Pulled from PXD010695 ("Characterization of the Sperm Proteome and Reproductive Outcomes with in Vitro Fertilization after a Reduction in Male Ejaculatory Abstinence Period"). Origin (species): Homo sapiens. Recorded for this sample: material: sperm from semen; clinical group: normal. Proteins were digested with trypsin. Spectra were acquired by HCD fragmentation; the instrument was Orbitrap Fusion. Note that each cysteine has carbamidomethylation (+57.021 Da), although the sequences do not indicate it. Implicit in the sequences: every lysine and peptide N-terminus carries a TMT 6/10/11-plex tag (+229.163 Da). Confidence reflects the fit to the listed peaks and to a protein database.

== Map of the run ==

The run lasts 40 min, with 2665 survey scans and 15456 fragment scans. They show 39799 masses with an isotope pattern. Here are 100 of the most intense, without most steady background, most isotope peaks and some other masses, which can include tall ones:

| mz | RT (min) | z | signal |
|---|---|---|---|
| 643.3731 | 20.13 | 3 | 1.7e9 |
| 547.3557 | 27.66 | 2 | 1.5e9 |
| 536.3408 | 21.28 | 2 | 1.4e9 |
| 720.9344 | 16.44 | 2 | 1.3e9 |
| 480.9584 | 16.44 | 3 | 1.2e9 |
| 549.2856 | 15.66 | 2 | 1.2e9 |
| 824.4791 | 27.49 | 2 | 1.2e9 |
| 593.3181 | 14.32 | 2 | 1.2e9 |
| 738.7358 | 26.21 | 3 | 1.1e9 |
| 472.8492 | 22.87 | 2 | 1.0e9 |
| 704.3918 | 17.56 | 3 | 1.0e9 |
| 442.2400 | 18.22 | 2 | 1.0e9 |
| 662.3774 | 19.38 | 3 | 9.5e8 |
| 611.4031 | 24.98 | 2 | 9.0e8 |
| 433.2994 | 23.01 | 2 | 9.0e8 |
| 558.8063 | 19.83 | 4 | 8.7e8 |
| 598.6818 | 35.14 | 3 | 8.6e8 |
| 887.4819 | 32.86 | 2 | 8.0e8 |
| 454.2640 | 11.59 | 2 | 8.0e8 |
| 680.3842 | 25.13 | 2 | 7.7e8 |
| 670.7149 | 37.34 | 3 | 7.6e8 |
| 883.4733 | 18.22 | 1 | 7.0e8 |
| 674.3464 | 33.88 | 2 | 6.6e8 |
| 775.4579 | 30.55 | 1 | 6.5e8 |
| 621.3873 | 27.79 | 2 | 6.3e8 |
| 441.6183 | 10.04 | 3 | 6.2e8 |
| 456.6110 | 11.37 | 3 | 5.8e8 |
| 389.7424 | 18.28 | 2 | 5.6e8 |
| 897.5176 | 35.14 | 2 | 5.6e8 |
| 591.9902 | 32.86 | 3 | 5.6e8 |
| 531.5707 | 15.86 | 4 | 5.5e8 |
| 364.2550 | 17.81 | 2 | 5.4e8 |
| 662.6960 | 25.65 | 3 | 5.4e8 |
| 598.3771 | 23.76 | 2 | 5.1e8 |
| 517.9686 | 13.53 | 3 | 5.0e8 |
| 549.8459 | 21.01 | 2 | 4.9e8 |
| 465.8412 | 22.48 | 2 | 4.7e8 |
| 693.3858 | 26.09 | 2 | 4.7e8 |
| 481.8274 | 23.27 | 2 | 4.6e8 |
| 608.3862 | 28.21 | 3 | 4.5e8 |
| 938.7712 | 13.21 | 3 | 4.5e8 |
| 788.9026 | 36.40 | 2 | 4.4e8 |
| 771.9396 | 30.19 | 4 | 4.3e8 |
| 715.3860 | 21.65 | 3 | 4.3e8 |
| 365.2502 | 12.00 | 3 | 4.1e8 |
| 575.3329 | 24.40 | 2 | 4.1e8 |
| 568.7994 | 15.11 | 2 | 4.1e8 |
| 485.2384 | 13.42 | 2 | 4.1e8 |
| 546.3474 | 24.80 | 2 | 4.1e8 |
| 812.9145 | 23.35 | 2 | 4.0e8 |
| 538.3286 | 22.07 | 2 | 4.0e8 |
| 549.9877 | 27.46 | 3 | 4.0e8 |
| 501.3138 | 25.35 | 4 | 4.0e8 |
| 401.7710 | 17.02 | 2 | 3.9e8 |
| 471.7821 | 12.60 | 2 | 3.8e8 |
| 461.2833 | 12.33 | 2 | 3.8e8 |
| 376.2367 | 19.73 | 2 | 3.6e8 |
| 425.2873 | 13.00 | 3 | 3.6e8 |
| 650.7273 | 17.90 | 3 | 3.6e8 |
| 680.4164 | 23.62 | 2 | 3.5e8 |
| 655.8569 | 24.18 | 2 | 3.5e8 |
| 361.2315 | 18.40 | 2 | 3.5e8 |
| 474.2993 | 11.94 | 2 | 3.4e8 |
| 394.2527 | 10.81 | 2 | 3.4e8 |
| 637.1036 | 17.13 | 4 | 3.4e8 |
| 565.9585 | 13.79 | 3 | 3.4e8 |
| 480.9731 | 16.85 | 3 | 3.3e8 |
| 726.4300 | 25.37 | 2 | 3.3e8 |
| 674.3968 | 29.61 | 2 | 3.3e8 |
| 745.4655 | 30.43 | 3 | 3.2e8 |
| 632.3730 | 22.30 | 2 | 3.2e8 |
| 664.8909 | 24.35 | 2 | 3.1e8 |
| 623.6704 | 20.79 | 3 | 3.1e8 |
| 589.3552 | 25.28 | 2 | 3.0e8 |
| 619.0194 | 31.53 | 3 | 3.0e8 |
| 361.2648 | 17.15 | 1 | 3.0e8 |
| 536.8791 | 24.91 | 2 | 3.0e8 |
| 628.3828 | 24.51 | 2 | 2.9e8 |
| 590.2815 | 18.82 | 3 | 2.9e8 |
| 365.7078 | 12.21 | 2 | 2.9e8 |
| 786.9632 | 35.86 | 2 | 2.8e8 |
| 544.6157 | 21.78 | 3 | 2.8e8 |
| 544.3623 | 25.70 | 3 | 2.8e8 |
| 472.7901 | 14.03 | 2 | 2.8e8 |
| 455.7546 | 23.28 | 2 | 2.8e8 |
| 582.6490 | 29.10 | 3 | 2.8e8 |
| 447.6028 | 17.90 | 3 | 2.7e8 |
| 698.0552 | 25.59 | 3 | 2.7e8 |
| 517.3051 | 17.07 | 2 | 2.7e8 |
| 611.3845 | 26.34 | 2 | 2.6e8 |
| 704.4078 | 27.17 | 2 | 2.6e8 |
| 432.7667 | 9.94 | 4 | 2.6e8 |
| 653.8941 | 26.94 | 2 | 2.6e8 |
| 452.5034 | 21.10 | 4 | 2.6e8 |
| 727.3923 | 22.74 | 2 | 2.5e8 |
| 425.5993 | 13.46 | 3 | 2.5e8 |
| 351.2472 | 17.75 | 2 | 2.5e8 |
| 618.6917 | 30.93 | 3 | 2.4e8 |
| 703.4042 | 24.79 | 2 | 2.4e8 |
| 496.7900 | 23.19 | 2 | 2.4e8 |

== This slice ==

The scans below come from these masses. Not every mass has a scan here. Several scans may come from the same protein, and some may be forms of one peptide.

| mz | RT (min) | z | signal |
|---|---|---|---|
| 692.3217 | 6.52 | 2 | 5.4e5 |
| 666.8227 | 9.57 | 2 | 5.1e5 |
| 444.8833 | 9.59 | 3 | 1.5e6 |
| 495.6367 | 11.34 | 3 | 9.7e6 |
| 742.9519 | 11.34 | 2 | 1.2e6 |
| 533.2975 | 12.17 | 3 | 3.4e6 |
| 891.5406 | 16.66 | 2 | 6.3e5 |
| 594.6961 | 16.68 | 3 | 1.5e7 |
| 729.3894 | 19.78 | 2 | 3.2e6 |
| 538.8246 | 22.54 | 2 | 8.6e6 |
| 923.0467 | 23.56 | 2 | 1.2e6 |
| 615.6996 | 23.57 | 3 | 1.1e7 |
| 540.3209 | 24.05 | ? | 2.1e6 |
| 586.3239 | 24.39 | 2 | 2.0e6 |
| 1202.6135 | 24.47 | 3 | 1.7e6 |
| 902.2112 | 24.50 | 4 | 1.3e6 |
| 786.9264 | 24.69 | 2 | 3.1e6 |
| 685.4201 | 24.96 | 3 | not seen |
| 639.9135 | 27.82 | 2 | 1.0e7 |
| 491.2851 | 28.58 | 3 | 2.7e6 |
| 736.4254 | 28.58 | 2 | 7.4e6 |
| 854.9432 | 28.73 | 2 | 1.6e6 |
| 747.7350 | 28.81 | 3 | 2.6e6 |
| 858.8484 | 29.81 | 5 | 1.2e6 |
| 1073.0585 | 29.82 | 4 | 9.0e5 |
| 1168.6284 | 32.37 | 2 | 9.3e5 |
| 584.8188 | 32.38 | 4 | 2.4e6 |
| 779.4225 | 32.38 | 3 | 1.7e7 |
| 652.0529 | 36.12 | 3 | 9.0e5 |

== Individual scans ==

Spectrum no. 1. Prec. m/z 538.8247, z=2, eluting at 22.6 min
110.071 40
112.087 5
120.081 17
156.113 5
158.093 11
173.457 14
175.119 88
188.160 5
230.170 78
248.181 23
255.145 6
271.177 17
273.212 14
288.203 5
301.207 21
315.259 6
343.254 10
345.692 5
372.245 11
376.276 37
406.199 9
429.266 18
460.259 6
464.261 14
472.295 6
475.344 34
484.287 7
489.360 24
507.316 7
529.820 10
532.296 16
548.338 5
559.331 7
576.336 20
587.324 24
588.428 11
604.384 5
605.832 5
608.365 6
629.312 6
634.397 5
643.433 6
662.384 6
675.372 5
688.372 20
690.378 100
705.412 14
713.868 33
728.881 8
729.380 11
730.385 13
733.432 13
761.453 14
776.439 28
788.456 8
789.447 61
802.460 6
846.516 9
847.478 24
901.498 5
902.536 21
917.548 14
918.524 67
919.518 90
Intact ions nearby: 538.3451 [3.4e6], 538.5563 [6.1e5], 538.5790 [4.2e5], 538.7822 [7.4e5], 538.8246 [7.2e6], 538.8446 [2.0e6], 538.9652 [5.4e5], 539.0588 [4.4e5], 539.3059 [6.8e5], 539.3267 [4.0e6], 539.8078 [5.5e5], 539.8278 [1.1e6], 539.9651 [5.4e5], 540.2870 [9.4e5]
Match: AAGFNVLR [99%]
Source protein: Heat shock 70 kDa protein 14 (HSPA14, Q0VDF9)
Labelled peaks:
| m/z | ion |
|---|---|
| 112.087 | imm R-NH3 |
| 120.081 | imm F |
| 158.093 | y1-NH3 |
| 175.119 | y1 |
| 230.170 | intact tag |
| 271.177 | y2-NH3 |
| 273.212 | a1 |
| 288.203 | y2 |
| 301.207 | b1 |
| 372.245 | b2 |
| 429.266 | b3 |
| 484.287 | y4-NH3 |
| 529.820 | precursor-H2O²⁺ |
| 548.338 | a4 |
| 576.336 | b4 |
| 662.384 | a5 |
| 688.372 | y6-NH3 |
| 690.378 | b5 |
| 705.412 | y6 |
| 761.453 | a6 |
| 776.439 | y7 |
| 789.447 | b6 |
| 902.536 | b7 |

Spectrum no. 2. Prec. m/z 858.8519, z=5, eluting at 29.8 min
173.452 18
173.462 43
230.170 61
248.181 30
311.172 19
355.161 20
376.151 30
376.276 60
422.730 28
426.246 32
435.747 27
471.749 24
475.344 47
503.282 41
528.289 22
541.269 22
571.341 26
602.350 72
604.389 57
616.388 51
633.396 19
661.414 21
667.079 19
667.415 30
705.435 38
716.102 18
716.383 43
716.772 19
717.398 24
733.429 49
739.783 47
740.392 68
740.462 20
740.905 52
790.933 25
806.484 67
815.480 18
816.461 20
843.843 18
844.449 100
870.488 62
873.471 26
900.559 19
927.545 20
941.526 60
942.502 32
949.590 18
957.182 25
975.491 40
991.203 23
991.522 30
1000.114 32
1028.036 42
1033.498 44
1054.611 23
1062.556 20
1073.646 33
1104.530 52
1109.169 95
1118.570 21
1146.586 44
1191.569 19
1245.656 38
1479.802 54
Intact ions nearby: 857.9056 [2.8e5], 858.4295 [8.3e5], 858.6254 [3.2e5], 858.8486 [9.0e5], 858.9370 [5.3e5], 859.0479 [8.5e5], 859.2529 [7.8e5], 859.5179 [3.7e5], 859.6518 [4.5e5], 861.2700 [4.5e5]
Match: SWVNQMESQTGEASKLPYDVTPEQALAHEEVK picked at isotope +1 [90%]; or SWVNQMESQ[Deamidated]TGEASKLPYDVTPEQALAHEEVK [5%]
The extra dalton could be deamidation or an isotope peak.
Source protein: Ras GTPase-activating-like protein IQGAP1 (IQGAP1, P46940)
Labelled peaks (top candidate):
| m/z | ion |
|---|---|
| 230.170 | intact tag |
| 355.161 | int. PEQ |
| 376.151 | int. PYD |
| 376.276 | y1 |
| 435.747 | y5²⁺ |
| 475.344 | y2 |
| 503.282 | b2 |
| 602.350 | b3 |
| 604.389 | y3 |
| 733.429 | y4 |
| 790.933 | y12²⁺ |
| 816.461 | a5 |
| 844.449 | b5 |
| 870.488 | y5 |
| 941.526 | y6 |
| 957.182 | y22³⁺ |
| 975.491 | b6 |
| 1028.036 | y16²⁺ |
| 1054.611 | y7 |
| 1062.556 | y25³⁺ |
| 1104.530 | b7 |
| 1191.569 | b8 |
| 1479.802 | y11 |

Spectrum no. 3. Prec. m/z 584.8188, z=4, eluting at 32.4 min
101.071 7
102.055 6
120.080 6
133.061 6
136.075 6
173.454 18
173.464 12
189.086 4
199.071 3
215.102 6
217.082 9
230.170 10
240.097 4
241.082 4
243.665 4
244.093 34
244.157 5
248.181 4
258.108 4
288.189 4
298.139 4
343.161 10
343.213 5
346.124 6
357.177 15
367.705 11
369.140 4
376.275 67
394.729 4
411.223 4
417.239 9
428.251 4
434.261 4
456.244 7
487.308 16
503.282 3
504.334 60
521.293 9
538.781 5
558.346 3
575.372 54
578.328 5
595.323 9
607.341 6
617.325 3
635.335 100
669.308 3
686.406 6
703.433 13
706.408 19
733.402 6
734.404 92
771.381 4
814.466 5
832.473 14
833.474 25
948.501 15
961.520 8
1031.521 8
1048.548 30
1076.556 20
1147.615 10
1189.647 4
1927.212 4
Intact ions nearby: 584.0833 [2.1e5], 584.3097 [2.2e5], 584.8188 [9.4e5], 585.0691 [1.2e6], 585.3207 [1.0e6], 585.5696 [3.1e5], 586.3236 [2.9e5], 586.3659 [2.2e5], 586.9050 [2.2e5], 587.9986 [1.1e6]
Match: FGSNVVDQLVSEEQAQK [99%]
Source protein: Ciliary microtubule inner protein 4 (CIMIP4, O43247)
Labelled peaks:
| m/z | ion |
|---|---|
| 101.071 | imm Q |
| 102.055 | imm E |
| 120.080 | imm F |
| 189.086 | int. SE-CO |
| 199.071 | int. SE-H2O |
| 215.102 | int. VD |
| 217.082 | int. SE |
| 230.170 | intact tag |
| 240.097 | int. EQ-H2O |
| 244.093 | int. DQ |
| 244.157 | y2-NH3²⁺ |
| 258.108 | int. EQ |
| 288.189 | y3²⁺ |
| 343.161 | int. VDQ |
| 346.124 | int. SEE |
| 357.177 | int. DQL |
| 376.275 | y1 |
| 428.251 | int. QLVS |
| 434.261 | b2 |
| 456.244 | int. VDQL |
| 487.308 | y2-NH3 |
| 503.282 | b3-H2O |
| 504.334 | y2 |
| 521.293 | b3 |
| 558.346 | y3-NH3 |
| 575.372 | y3 |
| 607.341 | a4 |
| 617.325 | b4-H2O |
| 635.335 | b4 |
| 686.406 | y4-NH3 |
| 703.433 | y4 |
| 706.408 | a5 |
| 734.404 | b5 |
| 814.466 | y5-H2O |
| 832.473 | y5 |
| 833.474 | b6 |
| 948.501 | b7 |
| 961.520 | y6 |
| 1031.521 | y7-NH3 |
| 1048.548 | y7 |
| 1076.556 | b8 |
| 1147.615 | y8 |
| 1189.647 | b9 |

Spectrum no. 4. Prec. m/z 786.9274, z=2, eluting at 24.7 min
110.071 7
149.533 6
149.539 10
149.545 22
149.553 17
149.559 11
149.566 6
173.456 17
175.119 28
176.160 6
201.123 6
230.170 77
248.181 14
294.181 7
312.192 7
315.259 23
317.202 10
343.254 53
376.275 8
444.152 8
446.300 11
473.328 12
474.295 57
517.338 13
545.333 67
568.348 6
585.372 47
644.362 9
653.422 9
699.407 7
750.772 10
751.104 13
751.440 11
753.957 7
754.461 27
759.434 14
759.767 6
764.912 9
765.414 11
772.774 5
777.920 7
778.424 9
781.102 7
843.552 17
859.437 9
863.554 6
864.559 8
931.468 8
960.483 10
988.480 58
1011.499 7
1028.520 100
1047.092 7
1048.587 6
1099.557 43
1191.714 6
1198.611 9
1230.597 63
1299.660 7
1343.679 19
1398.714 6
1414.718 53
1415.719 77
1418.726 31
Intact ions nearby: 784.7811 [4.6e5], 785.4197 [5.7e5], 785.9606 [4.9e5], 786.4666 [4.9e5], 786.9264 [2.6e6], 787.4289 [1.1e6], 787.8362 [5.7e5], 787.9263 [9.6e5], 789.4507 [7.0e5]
Match: LMAPGCEPLTVR [99%]
Source protein: L-fucose kinase (FCSK, Q8N0W3)
Labelled peaks:
| m/z | ion |
|---|---|
| 175.119 | y1 |
| 201.123 | int. TV |
| 230.170 | intact tag |
| 294.181 | int. PLT-H2O |
| 312.192 | int. PLT |
| 315.259 | a1 |
| 343.254 | b1 |
| 444.152 | int. PGCE |
| 446.300 | a2 |
| 474.295 | b2 |
| 517.338 | a3 |
| 545.333 | b3 |
| 568.348 | y5-NH3 |
| 585.372 | y5 |
| 699.407 | b5 |
| 777.920 | precursor-H2O²⁺ |
| 778.424 | precursor-H2O²⁺ M+1 |
| 859.437 | b6 |
| 931.468 | y8 |
| 960.483 | a7 |
| 988.480 | b7 |
| 1011.499 | y9-NH3 |
| 1028.520 | y9 |
| 1099.557 | y10 |
| 1198.611 | b9 |
| 1230.597 | y11 |
| 1299.660 | b10 |

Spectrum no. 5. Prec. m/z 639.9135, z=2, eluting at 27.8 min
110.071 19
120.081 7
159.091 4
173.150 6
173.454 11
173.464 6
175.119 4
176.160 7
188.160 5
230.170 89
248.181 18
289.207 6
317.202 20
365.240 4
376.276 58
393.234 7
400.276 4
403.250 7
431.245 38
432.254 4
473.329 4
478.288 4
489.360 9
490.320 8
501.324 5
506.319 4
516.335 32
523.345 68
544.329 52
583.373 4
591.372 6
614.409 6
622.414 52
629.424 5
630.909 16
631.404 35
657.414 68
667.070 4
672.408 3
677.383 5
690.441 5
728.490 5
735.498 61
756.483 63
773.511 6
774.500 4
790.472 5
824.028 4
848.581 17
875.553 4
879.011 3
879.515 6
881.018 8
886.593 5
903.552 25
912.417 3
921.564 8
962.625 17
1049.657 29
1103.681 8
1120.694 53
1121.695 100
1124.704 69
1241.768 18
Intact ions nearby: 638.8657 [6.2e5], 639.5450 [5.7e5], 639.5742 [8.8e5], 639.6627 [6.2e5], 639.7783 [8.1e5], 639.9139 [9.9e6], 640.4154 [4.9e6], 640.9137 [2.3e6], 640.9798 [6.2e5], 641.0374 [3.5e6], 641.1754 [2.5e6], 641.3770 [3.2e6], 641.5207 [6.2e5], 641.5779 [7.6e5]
Match: SNILVFK [99%]
Source protein: Heat shock 70 kDa protein 14 (HSPA14, Q0VDF9)
Labelled peaks:
| m/z | ion |
|---|---|
| 120.081 | imm F |
| 230.170 | intact tag |
| 289.207 | a1 |
| 317.202 | b1 |
| 376.276 | y1 |
| 403.250 | a2 |
| 431.245 | b2 |
| 506.319 | y2-NH3 |
| 516.335 | a3 |
| 523.345 | y2 |
| 544.329 | b3 |
| 622.414 | y3 |
| 630.909 | precursor-H2O²⁺ |
| 631.404 | precursor-NH3²⁺ |
| 657.414 | b4 |
| 728.490 | a5 |
| 735.498 | y4 |
| 756.483 | b5 |
| 848.581 | y5 |
| 875.553 | a6 |
| 903.552 | b6 |
| 962.625 | y6 |

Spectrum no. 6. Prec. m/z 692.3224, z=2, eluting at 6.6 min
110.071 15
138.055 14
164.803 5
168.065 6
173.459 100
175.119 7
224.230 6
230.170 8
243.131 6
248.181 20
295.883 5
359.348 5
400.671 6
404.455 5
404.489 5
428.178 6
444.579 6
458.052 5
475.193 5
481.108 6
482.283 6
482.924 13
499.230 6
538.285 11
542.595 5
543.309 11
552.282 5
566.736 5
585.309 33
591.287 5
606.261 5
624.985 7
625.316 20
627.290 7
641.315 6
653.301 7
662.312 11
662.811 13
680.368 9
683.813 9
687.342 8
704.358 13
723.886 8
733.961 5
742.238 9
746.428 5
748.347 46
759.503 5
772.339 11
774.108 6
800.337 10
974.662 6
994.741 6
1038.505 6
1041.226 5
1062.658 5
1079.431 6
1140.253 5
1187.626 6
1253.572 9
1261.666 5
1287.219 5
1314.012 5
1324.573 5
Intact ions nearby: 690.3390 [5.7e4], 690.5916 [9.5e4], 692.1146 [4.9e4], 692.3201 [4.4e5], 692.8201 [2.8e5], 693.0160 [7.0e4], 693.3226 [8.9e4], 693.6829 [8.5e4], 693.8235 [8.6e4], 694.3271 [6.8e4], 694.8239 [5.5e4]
Match: no confident match

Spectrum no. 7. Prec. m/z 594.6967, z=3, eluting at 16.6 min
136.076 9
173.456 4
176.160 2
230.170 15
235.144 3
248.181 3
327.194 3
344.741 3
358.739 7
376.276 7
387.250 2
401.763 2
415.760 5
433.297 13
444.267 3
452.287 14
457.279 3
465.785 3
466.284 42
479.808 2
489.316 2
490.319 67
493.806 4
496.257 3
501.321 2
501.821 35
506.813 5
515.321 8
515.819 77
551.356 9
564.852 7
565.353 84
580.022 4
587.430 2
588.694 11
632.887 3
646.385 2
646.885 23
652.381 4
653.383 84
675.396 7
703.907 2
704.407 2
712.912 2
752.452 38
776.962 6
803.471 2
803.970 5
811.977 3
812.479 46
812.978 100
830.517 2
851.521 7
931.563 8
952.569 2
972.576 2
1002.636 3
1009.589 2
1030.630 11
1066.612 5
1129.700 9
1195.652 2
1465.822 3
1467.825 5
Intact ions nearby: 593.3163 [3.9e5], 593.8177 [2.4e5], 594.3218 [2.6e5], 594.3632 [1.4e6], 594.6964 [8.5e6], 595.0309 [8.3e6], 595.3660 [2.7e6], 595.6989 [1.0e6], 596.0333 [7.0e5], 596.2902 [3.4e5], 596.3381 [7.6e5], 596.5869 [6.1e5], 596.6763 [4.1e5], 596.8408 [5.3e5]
Match: KEGGTVVYGGK [99%]
Source protein: Alpha-aminoadipic semialdehyde dehydrogenase (ALDH7A1, P49419)
Labelled peaks:
| m/z | ion |
|---|---|
| 136.076 | imm Y |
| 230.170 | intact tag |
| 327.194 | y4²⁺ |
| 358.739 | b2²⁺ |
| 376.276 | y1 |
| 387.250 | b3²⁺ |
| 415.760 | b4²⁺ |
| 433.297 | y2 |
| 457.279 | b5-H2O²⁺ |
| 466.284 | b5²⁺ |
| 490.319 | y3 |
| 506.813 | b6-H2O²⁺ |
| 515.819 | b6²⁺ |
| 565.353 | b7²⁺ |
| 587.430 | b1 |
| 588.694 | precursor-H2O³⁺ |
| 646.885 | b8²⁺ |
| 653.383 | y4 |
| 675.396 | b9²⁺ |
| 703.907 | b10²⁺ |
| 704.407 | b10²⁺ M+1 |
| 752.452 | y5 |
| 830.517 | b4 |
| 851.521 | y6 |
| 931.563 | b5 |
| 952.569 | y7 |
| 1002.636 | a6 |
| 1009.589 | y8 |
| 1030.630 | b6 |
| 1066.612 | y9 |
| 1129.700 | b7 |
| 1195.652 | y10 |

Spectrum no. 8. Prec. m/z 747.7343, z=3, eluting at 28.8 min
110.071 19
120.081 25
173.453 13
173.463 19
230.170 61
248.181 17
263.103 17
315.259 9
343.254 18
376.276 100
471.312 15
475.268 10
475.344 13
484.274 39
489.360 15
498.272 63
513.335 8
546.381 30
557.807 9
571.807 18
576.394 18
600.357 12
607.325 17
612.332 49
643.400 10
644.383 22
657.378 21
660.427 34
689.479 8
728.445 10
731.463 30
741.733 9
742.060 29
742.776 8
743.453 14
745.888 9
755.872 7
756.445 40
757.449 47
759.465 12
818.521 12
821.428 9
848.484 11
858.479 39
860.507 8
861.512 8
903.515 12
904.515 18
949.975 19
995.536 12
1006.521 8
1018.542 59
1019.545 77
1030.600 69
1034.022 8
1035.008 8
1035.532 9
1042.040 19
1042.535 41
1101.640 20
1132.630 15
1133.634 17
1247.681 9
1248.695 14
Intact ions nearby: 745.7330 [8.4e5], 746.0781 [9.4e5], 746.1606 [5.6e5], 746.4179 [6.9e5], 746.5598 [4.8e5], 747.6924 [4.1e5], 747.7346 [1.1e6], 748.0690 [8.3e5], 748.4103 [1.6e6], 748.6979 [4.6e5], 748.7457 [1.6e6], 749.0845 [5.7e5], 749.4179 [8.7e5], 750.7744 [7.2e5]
Match: IQEGVFDINNEANGIK, carrying a sodium ion in place of a proton (+21.982 Da) at an undetermined site [90%]
Source protein: Ras-related protein Rab-2A (RAB2A, P61019)
Labelled peaks:
| m/z | ion |
|---|---|
| 120.081 | imm F |
| 230.170 | intact tag |
| 315.259 | a1 |
| 343.254 | b1 |
| 376.276 | y1 |
| 471.312 | b2 |
| 489.360 | y2 |
| 546.381 | y3 |
| 600.357 | b3 |
| 612.332 | y9²⁺ |
| 643.400 | y4-NH3 |
| 657.378 | b4 |
| 660.427 | y4 |
| 731.463 | y5 |
| 741.733 | precursor-H2O³⁺ |
| 742.060 | precursor-NH3³⁺ |
| 756.445 | b5 |
| 821.428 | y13²⁺ |
| 903.515 | b6 |
| 949.975 | y15²⁺ |
| 1018.542 | b7 |

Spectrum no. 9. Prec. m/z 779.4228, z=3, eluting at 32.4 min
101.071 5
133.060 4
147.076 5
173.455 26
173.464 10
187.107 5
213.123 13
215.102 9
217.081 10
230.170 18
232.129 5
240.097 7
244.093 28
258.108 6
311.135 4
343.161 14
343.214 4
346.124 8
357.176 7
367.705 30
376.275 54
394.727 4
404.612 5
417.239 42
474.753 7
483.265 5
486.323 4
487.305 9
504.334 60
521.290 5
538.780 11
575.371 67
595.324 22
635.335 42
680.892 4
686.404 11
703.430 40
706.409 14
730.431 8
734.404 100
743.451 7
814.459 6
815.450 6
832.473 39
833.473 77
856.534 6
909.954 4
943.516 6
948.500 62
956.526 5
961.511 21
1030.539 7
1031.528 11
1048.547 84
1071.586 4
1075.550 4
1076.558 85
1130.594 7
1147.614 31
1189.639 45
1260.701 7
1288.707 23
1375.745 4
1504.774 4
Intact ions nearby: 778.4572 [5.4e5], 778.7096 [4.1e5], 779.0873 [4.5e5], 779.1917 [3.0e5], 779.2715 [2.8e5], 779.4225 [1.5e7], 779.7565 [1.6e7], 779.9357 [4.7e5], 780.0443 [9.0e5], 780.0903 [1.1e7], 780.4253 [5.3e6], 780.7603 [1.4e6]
Same neutral mass as scan 3, at another charge and at about the same time. The peaks in common include that scan's y1, y2, y3, y4, y5, y6, y7 and y8.
Match: FGSNVVDQLVSEEQAQK [99%]
Source protein: Ciliary microtubule inner protein 4 (CIMIP4, O43247)
Labelled peaks:
| m/z | ion |
|---|---|
| 101.071 | imm Q |
| 187.107 | int. VS |
| 215.102 | int. VD |
| 217.081 | int. SE |
| 230.170 | intact tag |
| 240.097 | int. EQ-H2O |
| 244.093 | int. DQ |
| 258.108 | int. EQ |
| 343.161 | int. VDQ |
| 346.124 | int. SEE |
| 357.176 | int. DQL |
| 376.275 | y1 |
| 486.323 | y2-H2O |
| 487.305 | y2-NH3 |
| 504.334 | y2 |
| 521.290 | b3 |
| 575.371 | y3 |
| 635.335 | b4 |
| 686.404 | y4-NH3 |
| 703.430 | y4 |
| 706.409 | a5 |
| 734.404 | b5 |
| 814.459 | y5-H2O |
| 832.473 | y5 |
| 833.473 | b6 |
| 948.500 | b7 |
| 961.511 | y6 |
| 1030.539 | y7-H2O |
| 1031.528 | y7-NH3 |
| 1048.547 | y7 |
| 1076.558 | b8 |
| 1130.594 | y8-NH3 |
| 1147.614 | y8 |
| 1189.639 | b9 |
| 1260.701 | y9 |
| 1288.707 | b10 |
| 1375.745 | b11 |
| 1504.774 | b12 |

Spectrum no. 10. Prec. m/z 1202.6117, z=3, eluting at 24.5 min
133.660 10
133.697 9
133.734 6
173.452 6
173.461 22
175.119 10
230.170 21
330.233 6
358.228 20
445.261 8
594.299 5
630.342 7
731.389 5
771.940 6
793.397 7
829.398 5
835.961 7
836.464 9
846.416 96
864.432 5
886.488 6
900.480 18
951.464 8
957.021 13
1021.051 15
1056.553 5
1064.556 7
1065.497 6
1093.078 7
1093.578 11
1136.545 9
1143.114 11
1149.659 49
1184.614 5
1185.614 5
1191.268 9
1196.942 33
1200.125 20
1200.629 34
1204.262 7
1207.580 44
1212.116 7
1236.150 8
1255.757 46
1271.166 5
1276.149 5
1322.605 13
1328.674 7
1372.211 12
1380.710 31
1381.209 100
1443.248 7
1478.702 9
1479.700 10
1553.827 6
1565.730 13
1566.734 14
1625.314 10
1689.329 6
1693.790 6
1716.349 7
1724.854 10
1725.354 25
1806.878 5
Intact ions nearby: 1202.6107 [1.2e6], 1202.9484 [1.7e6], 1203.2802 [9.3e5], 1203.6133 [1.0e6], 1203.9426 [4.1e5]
Match: QSGQTDPLQKEELQSGVDAANSAAQQYQR [99%]
Source protein: Ras GTPase-activating-like protein IQGAP1 (IQGAP1, P46940)
Labelled peaks:
| m/z | ion |
|---|---|
| 175.119 | y1 |
| 230.170 | intact tag |
| 330.233 | a1 |
| 358.228 | b1 |
| 445.261 | b2 |
| 594.299 | y4 |
| 630.342 | b4 |
| 731.389 | b5 |
| 793.397 | y6 |
| 835.961 | b11²⁺ |
| 836.464 | b11²⁺ M+1 |
| 846.416 | b6 |
| 864.432 | y7 |
| 900.480 | b12²⁺ |
| 951.464 | y8 |
| 957.021 | b13²⁺ |
| 1021.051 | b14²⁺ |
| 1056.553 | b8 |
| 1065.497 | y9 |
| 1093.078 | b16²⁺ |
| 1093.578 | b16²⁺ M+1 |
| 1136.545 | y10 |
| 1184.614 | b9 |
| 1185.614 | b9 M+1 |
| 1196.942 | precursor-NH3³⁺ |
| 1200.125 | b18²⁺ |
| 1200.629 | b18²⁺ M+1 |
| 1207.580 | y11 |
| 1271.166 | b20²⁺ |
| 1322.605 | y12 |
| 1380.710 | y23²⁺ |
| 1381.209 | y23²⁺ M+1 |
| 1478.702 | y14 |
| 1479.700 | y14 M+1 |
| 1565.730 | y15 |
| 1566.734 | y15 M+1 |
| 1693.790 | y16 |
| 1716.349 | b28²⁺ |
| 1806.878 | y17 |

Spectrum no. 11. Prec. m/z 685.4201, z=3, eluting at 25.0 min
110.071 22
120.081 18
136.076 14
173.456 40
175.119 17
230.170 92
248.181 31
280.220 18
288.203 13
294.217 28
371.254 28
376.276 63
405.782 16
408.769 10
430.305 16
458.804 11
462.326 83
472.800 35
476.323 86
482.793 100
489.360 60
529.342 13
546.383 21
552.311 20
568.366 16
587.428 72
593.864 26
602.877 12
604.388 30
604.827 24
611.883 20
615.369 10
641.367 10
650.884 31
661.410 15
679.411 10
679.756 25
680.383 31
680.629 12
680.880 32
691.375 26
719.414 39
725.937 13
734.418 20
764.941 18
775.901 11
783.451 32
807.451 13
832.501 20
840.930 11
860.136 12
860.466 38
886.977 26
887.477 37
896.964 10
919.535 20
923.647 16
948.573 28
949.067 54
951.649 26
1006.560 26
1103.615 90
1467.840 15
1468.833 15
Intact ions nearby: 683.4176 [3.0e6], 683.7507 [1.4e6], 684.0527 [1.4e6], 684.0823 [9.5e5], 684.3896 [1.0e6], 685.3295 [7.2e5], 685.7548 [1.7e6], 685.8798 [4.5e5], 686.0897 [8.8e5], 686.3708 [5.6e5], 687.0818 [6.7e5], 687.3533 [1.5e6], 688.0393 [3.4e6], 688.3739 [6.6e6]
Match: KPGPLPSSLDDLK [99%]
Source protein: Myocardin-related transcription factor B (MRTFB, Q9ULH7)
Labelled peaks:
| m/z | ion |
|---|---|
| 230.170 | intact tag |
| 294.217 | b1²⁺ |
| 371.254 | b3²⁺ |
| 376.276 | y1 |
| 476.323 | b5²⁺ |
| 489.360 | y2 |
| 552.311 | y8²⁺ |
| 568.366 | b7²⁺ |
| 587.428 | b1 |
| 602.877 | b8-H2O²⁺ |
| 604.388 | y3 |
| 611.883 | b8²⁺ |
| 679.411 | precursor-H2O³⁺ |
| 719.414 | y4 |
| 725.937 | b10²⁺ |
| 734.418 | y12²⁺ |
| 783.451 | b11²⁺ |
| 832.501 | y5 |
| 919.535 | y6 |
| 1006.560 | y7 |
| 1103.615 | y8 |

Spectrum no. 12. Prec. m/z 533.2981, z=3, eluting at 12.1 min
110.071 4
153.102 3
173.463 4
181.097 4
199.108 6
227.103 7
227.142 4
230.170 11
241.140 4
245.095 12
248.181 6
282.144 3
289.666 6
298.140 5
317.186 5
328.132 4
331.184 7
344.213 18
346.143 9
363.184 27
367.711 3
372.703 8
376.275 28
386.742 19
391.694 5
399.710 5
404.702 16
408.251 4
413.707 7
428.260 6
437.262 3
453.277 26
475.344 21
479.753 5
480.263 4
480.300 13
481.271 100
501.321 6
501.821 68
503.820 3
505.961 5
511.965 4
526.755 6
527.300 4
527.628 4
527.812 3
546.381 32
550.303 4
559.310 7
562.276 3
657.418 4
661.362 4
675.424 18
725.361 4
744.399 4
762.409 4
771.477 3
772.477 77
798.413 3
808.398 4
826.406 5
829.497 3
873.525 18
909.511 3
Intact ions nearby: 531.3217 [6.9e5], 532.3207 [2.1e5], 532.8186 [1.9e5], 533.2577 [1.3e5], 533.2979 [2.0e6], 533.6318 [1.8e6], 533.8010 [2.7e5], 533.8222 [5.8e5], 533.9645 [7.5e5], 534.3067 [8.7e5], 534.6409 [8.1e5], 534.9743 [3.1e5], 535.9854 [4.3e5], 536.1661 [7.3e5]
Match: NHPM[Oxidation]TPEAVK [99%]
Source protein: Peroxisomal multifunctional enzyme type 2 (HSD17B4, P51659)
Labelled peaks:
| m/z | ion |
|---|---|
| 110.071 | imm H |
| 181.097 | int. TP-H2O |
| 199.108 | int. TP |
| 227.103 | int. PE |
| 230.170 | intact tag |
| 241.140 | b2²⁺ |
| 245.095 | int. PM[Oxidation] |
| 289.666 | b3²⁺ |
| 298.140 | int. PEA |
| 328.132 | int. PM[Oxidation]T-H2O |
| 344.213 | b1 |
| 346.143 | int. PM[Oxidation]T |
| 363.184 | b4²⁺ |
| 376.275 | y1 |
| 386.742 | y5²⁺ |
| 404.702 | b5-H2O²⁺ |
| 413.707 | b5²⁺ |
| 428.260 | y6-H2O²⁺ |
| 437.262 | y6²⁺ |
| 453.277 | a2 |
| 475.344 | y2 |
| 481.271 | b2 |
| 511.965 | precursor-CH4SO³⁺ |
| 526.755 | b7²⁺ |
| 546.381 | y3 |
| 550.303 | y8-H2O²⁺ |
| 559.310 | y8²⁺ |
| 562.276 | b8²⁺ |
| 657.418 | y4-H2O |
| 661.362 | b4-CH4SO |
| 675.424 | y4 |
| 725.361 | b4 |
| 762.409 | b5-CH4SO |
| 772.477 | y5 |
| 798.413 | a5 |
| 808.398 | b5-H2O |
| 826.406 | b5 |
| 873.525 | y6 |

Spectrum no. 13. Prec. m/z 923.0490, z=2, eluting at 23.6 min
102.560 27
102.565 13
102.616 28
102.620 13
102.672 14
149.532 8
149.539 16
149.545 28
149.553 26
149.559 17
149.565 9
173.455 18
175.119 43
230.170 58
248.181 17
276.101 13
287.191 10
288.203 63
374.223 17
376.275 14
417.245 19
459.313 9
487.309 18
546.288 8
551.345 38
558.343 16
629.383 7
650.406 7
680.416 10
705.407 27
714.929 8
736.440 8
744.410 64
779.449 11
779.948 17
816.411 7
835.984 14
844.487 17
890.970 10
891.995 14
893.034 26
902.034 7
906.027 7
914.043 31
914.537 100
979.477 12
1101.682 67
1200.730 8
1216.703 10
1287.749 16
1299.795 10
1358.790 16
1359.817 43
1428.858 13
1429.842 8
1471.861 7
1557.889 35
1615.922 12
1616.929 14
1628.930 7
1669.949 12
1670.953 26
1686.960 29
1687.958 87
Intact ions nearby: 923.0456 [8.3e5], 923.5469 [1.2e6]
Match: GSLAADKVVEEIR [99%]
Source protein: Peroxisomal multifunctional enzyme type 2 (HSD17B4, P51659)
Labelled peaks:
| m/z | ion |
|---|---|
| 175.119 | y1 |
| 230.170 | intact tag |
| 287.191 | b1 |
| 288.203 | y2 |
| 374.223 | b2 |
| 417.245 | y3 |
| 459.313 | a3 |
| 487.309 | b3 |
| 546.288 | y4 |
| 551.345 | b7²⁺ |
| 558.343 | b4 |
| 629.383 | b5 |
| 650.406 | b9²⁺ |
| 714.929 | b10²⁺ |
| 736.440 | y11²⁺ |
| 744.410 | b6 |
| 779.449 | b11²⁺ |
| 779.948 | y12²⁺ |
| 835.984 | b12²⁺ |
| 914.043 | precursor-H2O²⁺ |
| 914.537 | precursor-NH3²⁺ |
| 1101.682 | b7 |
| 1200.730 | b8 |
| 1216.703 | y8 |
| 1287.749 | y9 |
| 1299.795 | b9 |
| 1358.790 | y10 |
| 1428.858 | b10 |
| 1471.861 | y11 |
| 1557.889 | b11 |
| 1670.953 | b12 |

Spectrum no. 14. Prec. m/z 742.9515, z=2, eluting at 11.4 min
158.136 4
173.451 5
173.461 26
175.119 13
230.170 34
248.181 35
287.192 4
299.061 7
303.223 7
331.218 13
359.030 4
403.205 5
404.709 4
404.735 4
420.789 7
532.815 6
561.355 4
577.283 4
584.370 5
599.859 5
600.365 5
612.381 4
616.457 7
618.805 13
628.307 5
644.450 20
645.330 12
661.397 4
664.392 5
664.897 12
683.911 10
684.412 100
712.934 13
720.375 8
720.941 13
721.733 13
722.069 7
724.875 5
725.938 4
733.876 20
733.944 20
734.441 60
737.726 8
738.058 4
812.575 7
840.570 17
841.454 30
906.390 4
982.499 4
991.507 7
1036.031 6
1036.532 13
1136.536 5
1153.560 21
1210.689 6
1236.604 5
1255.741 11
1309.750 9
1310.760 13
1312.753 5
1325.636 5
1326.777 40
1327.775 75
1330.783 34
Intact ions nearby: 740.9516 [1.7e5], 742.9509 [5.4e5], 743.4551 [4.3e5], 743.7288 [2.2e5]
Match: GKPVPTQGSR [99%]
Source protein: 2',3'-cyclic-nucleotide 3'-phosphodiesterase (CNP, P09543)
Labelled peaks:
| m/z | ion |
|---|---|
| 175.119 | y1 |
| 230.170 | intact tag |
| 287.192 | b1 |
| 599.859 | y9²⁺ |
| 600.365 | y9²⁺ M+1 |
| 612.381 | b8²⁺ |
| 616.457 | a2 |
| 628.307 | y6-NH3 |
| 644.450 | b2 |
| 645.330 | y6 |
| 733.944 | precursor-H2O²⁺ |
| 734.441 | precursor-NH3²⁺ |
| 812.575 | a4 |
| 840.570 | b4 |
| 841.454 | y8 |

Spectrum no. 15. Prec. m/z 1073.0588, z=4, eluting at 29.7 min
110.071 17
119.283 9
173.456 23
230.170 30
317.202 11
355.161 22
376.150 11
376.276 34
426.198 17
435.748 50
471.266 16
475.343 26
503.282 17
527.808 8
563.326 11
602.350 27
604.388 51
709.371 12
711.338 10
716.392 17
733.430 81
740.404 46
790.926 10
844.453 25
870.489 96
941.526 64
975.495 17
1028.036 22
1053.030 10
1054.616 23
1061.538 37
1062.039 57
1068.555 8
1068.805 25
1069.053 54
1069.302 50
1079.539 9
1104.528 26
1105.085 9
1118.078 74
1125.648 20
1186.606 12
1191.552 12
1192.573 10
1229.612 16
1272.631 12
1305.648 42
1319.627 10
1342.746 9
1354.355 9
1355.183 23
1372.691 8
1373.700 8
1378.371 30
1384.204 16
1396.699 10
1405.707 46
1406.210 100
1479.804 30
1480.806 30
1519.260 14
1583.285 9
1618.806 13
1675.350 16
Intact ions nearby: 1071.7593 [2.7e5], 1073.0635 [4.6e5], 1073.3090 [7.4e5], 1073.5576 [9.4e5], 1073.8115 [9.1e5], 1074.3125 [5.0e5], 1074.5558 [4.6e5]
Match: SWVNQMESQTGEASKLPYDVTPEQALAHEEVK [99%]
Source protein: Ras GTPase-activating-like protein IQGAP1 (IQGAP1, P46940)
Labelled peaks:
| m/z | ion |
|---|---|
| 110.071 | imm H |
| 230.170 | intact tag |
| 317.202 | b1 |
| 355.161 | int. PEQ |
| 376.150 | int. PYD |
| 376.276 | y1 |
| 426.198 | int. PEQA |
| 435.748 | y5²⁺ |
| 471.266 | y6²⁺ |
| 475.343 | y2 |
| 503.282 | b2 |
| 527.808 | y7²⁺ |
| 563.326 | y8²⁺ |
| 602.350 | b3 |
| 604.388 | y3 |
| 716.392 | b4 |
| 733.430 | y4 |
| 740.404 | y11²⁺ |
| 790.926 | y12²⁺ |
| 844.453 | b5 |
| 870.489 | y5 |
| 941.526 | y6 |
| 975.495 | b6 |
| 1028.036 | y16²⁺ |
| 1053.030 | b15-NH3²⁺ |
| 1054.616 | y7 |
| 1061.538 | b15²⁺ |
| 1062.039 | b15²⁺ M+1 |
| 1068.555 | precursor-H2O⁴⁺ |
| 1068.805 | precursor-NH3⁴⁺ |
| 1069.053 | precursor-NH3⁴⁺ M+1 |
| 1069.302 | precursor-NH3⁴⁺ M+2 |
| 1104.528 | b7 |
| 1118.078 | b16²⁺ |
| 1125.648 | y8 |
| 1305.648 | b19²⁺ |
| 1319.627 | b9 |
| 1355.183 | b20²⁺ |
| 1396.699 | b21-H2O²⁺ |
| 1405.707 | b21²⁺ |
| 1406.210 | b21²⁺ M+1 |
| 1479.804 | y11 |
| 1480.806 | y11 M+1 |

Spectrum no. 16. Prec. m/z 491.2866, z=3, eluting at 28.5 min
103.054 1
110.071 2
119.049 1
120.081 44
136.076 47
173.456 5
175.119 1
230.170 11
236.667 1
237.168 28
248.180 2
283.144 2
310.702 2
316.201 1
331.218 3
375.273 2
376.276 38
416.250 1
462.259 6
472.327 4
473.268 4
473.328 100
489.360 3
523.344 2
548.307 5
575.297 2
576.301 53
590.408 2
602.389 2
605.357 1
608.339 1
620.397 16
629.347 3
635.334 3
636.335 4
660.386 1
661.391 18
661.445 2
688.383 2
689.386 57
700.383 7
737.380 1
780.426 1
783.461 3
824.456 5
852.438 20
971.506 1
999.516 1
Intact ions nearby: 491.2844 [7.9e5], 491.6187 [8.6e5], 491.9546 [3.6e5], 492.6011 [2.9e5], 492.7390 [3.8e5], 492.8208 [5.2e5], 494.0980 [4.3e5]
Match: TMNIYFPK [99%]
Source protein: Phospholipase A-2-activating protein (PLAA, Q9Y263)
Labelled peaks:
| m/z | ion |
|---|---|
| 120.081 | imm F |
| 136.076 | imm Y |
| 230.170 | intact tag |
| 237.168 | y2²⁺ |
| 310.702 | y3²⁺ |
| 331.218 | b1 |
| 376.276 | y1 |
| 462.259 | b2 |
| 473.328 | y2 |
| 548.307 | a3 |
| 576.301 | b3 |
| 602.389 | y3-H2O |
| 620.397 | y3 |
| 661.391 | a4 |
| 689.386 | b4 |
| 783.461 | y4 |
| 999.516 | b6 |

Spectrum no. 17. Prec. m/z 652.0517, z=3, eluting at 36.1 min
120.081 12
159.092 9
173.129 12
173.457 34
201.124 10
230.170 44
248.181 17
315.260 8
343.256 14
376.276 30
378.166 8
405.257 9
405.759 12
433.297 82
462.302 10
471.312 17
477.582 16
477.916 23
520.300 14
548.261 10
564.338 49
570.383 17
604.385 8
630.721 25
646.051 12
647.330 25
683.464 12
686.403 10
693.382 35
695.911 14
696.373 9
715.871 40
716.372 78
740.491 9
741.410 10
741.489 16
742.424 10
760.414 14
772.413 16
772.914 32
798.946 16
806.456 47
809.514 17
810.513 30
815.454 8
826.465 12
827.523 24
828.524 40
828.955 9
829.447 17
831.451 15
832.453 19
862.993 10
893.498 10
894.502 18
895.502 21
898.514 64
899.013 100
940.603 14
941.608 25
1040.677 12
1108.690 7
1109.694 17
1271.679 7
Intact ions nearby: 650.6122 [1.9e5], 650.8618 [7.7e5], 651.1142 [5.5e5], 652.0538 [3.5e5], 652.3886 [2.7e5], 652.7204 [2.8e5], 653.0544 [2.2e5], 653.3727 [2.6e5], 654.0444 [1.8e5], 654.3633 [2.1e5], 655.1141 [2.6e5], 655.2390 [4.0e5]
Match: unknown

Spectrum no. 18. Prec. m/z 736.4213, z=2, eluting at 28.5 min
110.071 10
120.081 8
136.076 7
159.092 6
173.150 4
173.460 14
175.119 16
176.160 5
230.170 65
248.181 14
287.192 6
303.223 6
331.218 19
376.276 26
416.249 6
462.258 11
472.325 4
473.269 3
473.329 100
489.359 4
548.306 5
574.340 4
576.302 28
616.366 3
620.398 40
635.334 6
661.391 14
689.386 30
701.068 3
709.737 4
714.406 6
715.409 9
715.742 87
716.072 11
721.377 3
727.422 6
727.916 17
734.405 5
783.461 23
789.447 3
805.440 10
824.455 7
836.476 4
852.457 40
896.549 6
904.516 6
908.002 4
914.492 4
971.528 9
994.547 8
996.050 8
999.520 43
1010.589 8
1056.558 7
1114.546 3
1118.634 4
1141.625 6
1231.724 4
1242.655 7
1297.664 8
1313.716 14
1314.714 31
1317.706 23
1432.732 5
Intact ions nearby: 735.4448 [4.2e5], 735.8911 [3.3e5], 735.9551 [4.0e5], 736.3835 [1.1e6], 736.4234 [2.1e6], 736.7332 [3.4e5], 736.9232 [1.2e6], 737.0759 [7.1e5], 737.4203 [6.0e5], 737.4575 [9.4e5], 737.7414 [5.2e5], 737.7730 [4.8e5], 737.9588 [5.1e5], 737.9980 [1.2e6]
The same neutral mass as scan 16, at another charge and at about the same time. Shared peaks include that scan's b2, b3, b4, b6, y1, y2, y3 and y4.
Match: TMNIYFPK [99%]
Source protein: Phospholipase A-2-activating protein (PLAA, Q9Y263)
Labelled peaks:
| m/z | ion |
|---|---|
| 120.081 | imm F |
| 136.076 | imm Y |
| 230.170 | intact tag |
| 303.223 | a1 |
| 331.218 | b1 |
| 376.276 | y1 |
| 462.258 | b2 |
| 473.329 | y2 |
| 548.306 | a3 |
| 576.302 | b3 |
| 620.398 | y3 |
| 661.391 | a4 |
| 689.386 | b4 |
| 727.422 | precursor-H2O²⁺ |
| 727.916 | precursor-NH3²⁺ |
| 783.461 | y4 |
| 824.455 | a5 |
| 852.457 | b5 |
| 896.549 | y5 |
| 971.528 | a6 |
| 999.520 | b6 |
| 1010.589 | y6 |
| 1141.625 | y7 |

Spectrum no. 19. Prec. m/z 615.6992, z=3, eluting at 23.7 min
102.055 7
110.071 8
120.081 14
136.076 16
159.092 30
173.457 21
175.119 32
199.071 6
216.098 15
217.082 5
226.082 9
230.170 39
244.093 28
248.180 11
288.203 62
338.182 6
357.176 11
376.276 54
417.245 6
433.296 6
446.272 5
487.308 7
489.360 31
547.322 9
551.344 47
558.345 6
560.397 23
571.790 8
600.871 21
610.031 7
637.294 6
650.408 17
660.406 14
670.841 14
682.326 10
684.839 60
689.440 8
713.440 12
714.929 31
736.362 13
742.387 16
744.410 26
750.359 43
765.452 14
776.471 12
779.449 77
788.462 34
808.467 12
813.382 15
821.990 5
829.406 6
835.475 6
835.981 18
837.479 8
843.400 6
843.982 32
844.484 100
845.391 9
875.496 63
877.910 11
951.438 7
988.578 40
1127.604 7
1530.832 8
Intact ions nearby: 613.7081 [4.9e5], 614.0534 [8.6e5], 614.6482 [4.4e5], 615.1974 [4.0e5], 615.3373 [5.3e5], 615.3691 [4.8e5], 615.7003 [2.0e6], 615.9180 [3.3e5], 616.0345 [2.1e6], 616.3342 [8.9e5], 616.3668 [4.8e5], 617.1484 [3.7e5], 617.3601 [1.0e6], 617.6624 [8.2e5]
The same neutral mass as scan 13, in a different charge state and at about the same time. Recurring here: scan 13's b4, b6, b9²⁺, b10²⁺, b11²⁺, y1, y2 and y3.
Match: GSLAADKVVEEIR [99%]
Source protein: Peroxisomal multifunctional enzyme type 2 (HSD17B4, P51659)
Labelled peaks:
| m/z | ion |
|---|---|
| 102.055 | imm E |
| 175.119 | y1 |
| 230.170 | intact tag |
| 288.203 | y2 |
| 417.245 | y3 |
| 487.308 | b3 |
| 558.345 | b4 |
| 600.871 | b8²⁺ |
| 610.031 | precursor-NH3³⁺ |
| 650.408 | b9²⁺ |
| 714.929 | b10²⁺ |
| 744.410 | b6 |
| 779.449 | b11²⁺ |

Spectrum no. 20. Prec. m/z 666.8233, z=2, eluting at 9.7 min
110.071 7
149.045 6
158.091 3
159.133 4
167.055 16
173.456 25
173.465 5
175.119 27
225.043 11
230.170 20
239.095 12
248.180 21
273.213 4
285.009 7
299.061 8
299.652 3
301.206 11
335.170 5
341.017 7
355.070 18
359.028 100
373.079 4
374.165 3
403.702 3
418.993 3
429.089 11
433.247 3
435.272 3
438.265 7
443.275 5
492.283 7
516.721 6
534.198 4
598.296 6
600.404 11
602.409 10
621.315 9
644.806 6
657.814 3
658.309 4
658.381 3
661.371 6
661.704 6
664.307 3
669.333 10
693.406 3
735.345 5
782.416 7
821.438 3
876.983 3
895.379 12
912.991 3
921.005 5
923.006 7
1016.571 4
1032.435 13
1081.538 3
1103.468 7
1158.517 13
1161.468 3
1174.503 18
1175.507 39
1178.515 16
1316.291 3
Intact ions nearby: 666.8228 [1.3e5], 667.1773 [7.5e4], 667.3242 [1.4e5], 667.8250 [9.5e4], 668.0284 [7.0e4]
Match: AHCAICTDR [99%]
Source protein: Protein kinase C iota type (PRKCI, P41743)
Labelled peaks:
| m/z | ion |
|---|---|
| 110.071 | imm H |
| 158.091 | y1-NH3 |
| 175.119 | y1 |
| 230.170 | intact tag |
| 273.213 | a1 |
| 301.206 | b1 |
| 335.170 | b4²⁺ |
| 374.165 | y3-NH3 |
| 438.265 | b2 |
| 516.721 | y8²⁺ |
| 534.198 | y4-NH3 |
| 598.296 | b3 |
| 657.814 | precursor-H2O²⁺ |
| 658.309 | precursor-NH3²⁺ |
| 664.307 | y5 |
| 669.333 | b4 |
| 735.345 | y6 |
| 782.416 | b5 |
| 895.379 | y7 |
| 1032.435 | y8 |
| 1158.517 | b8 |

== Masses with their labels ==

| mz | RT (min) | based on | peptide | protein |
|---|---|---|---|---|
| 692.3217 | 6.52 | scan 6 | unassigned | - |
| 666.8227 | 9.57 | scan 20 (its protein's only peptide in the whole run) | AHCAICTDR | PRKCI (rests on one peptide) |
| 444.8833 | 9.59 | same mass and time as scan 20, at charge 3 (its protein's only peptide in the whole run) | AHCAICTDR | PRKCI (rests on one peptide) |
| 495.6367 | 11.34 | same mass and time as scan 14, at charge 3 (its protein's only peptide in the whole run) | GKPVPTQGSR | CNP (rests on one peptide) |
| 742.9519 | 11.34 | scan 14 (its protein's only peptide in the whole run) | GKPVPTQGSR | CNP (rests on one peptide) |
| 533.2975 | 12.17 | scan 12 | NHPM[Oxidation]TPEAVK | HSD17B4 |
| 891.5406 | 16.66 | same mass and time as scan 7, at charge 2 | KEGGTVVYGGK | ALDH7A1 |
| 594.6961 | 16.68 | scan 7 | KEGGTVVYGGK | ALDH7A1 |
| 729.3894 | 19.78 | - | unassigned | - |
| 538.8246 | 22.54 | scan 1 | AAGFNVLR | HSPA14 |
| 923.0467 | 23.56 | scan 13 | GSLAADKVVEEIR | HSD17B4 |
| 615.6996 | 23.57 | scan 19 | GSLAADKVVEEIR | HSD17B4 |
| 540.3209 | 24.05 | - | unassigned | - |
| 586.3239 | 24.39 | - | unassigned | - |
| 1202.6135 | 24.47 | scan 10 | QSGQTDPLQKEELQSGVDAANSAAQQYQR | IQGAP1 |
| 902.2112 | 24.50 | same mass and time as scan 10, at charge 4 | QSGQTDPLQKEELQSGVDAANSAAQQYQR | IQGAP1 |
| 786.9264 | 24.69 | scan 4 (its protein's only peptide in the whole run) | LMAPGCEPLTVR | FCSK (rests on one peptide) |
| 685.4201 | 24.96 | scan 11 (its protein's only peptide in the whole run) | KPGPLPSSLDDLK | MRTFB (rests on one peptide) |
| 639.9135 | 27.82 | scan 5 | SNILVFK | HSPA14 |
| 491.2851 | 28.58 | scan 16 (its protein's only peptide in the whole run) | TMNIYFPK | PLAA (rests on one peptide) |
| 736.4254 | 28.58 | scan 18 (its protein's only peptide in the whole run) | TMNIYFPK | PLAA (rests on one peptide) |
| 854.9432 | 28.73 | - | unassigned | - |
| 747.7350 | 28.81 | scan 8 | IQEGVFDINNEANGIK and a sodium ion in place of a proton (+21.982 Da), position not fixed by the fragments | RAB2A |
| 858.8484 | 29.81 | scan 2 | SWVNQMESQTGEASKLPYDVTPEQALAHEEVK picked at isotope +1 | IQGAP1 |
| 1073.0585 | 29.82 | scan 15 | SWVNQMESQTGEASKLPYDVTPEQALAHEEVK | IQGAP1 |
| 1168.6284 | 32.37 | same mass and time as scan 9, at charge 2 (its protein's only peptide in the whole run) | FGSNVVDQLVSEEQAQK | CIMIP4 (rests on one peptide) |
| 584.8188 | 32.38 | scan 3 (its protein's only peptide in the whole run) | FGSNVVDQLVSEEQAQK | CIMIP4 (rests on one peptide) |
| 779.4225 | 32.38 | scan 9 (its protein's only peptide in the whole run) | FGSNVVDQLVSEEQAQK | CIMIP4 (rests on one peptide) |
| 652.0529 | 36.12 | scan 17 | unassigned | - |

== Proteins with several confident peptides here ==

- Scans 1 and 5: 2 peptides of Heat shock 70 kDa protein 14 (HSPA14, Q0VDF9). These scans cover residues 161-168 and 191-197 of its 509 residues.
- Scans 2, 10 and 15: 2 peptides of Ras GTPase-activating-like protein IQGAP1 (IQGAP1, P46940). These scans cover residues 359-387 and 1097-1128 of its 1657 residues.
- Scans 12, 13 and 19: 2 peptides of Peroxisomal multifunctional enzyme type 2 (HSD17B4, P51659). These scans cover residues 51-63 and 261-270 of its 736 residues.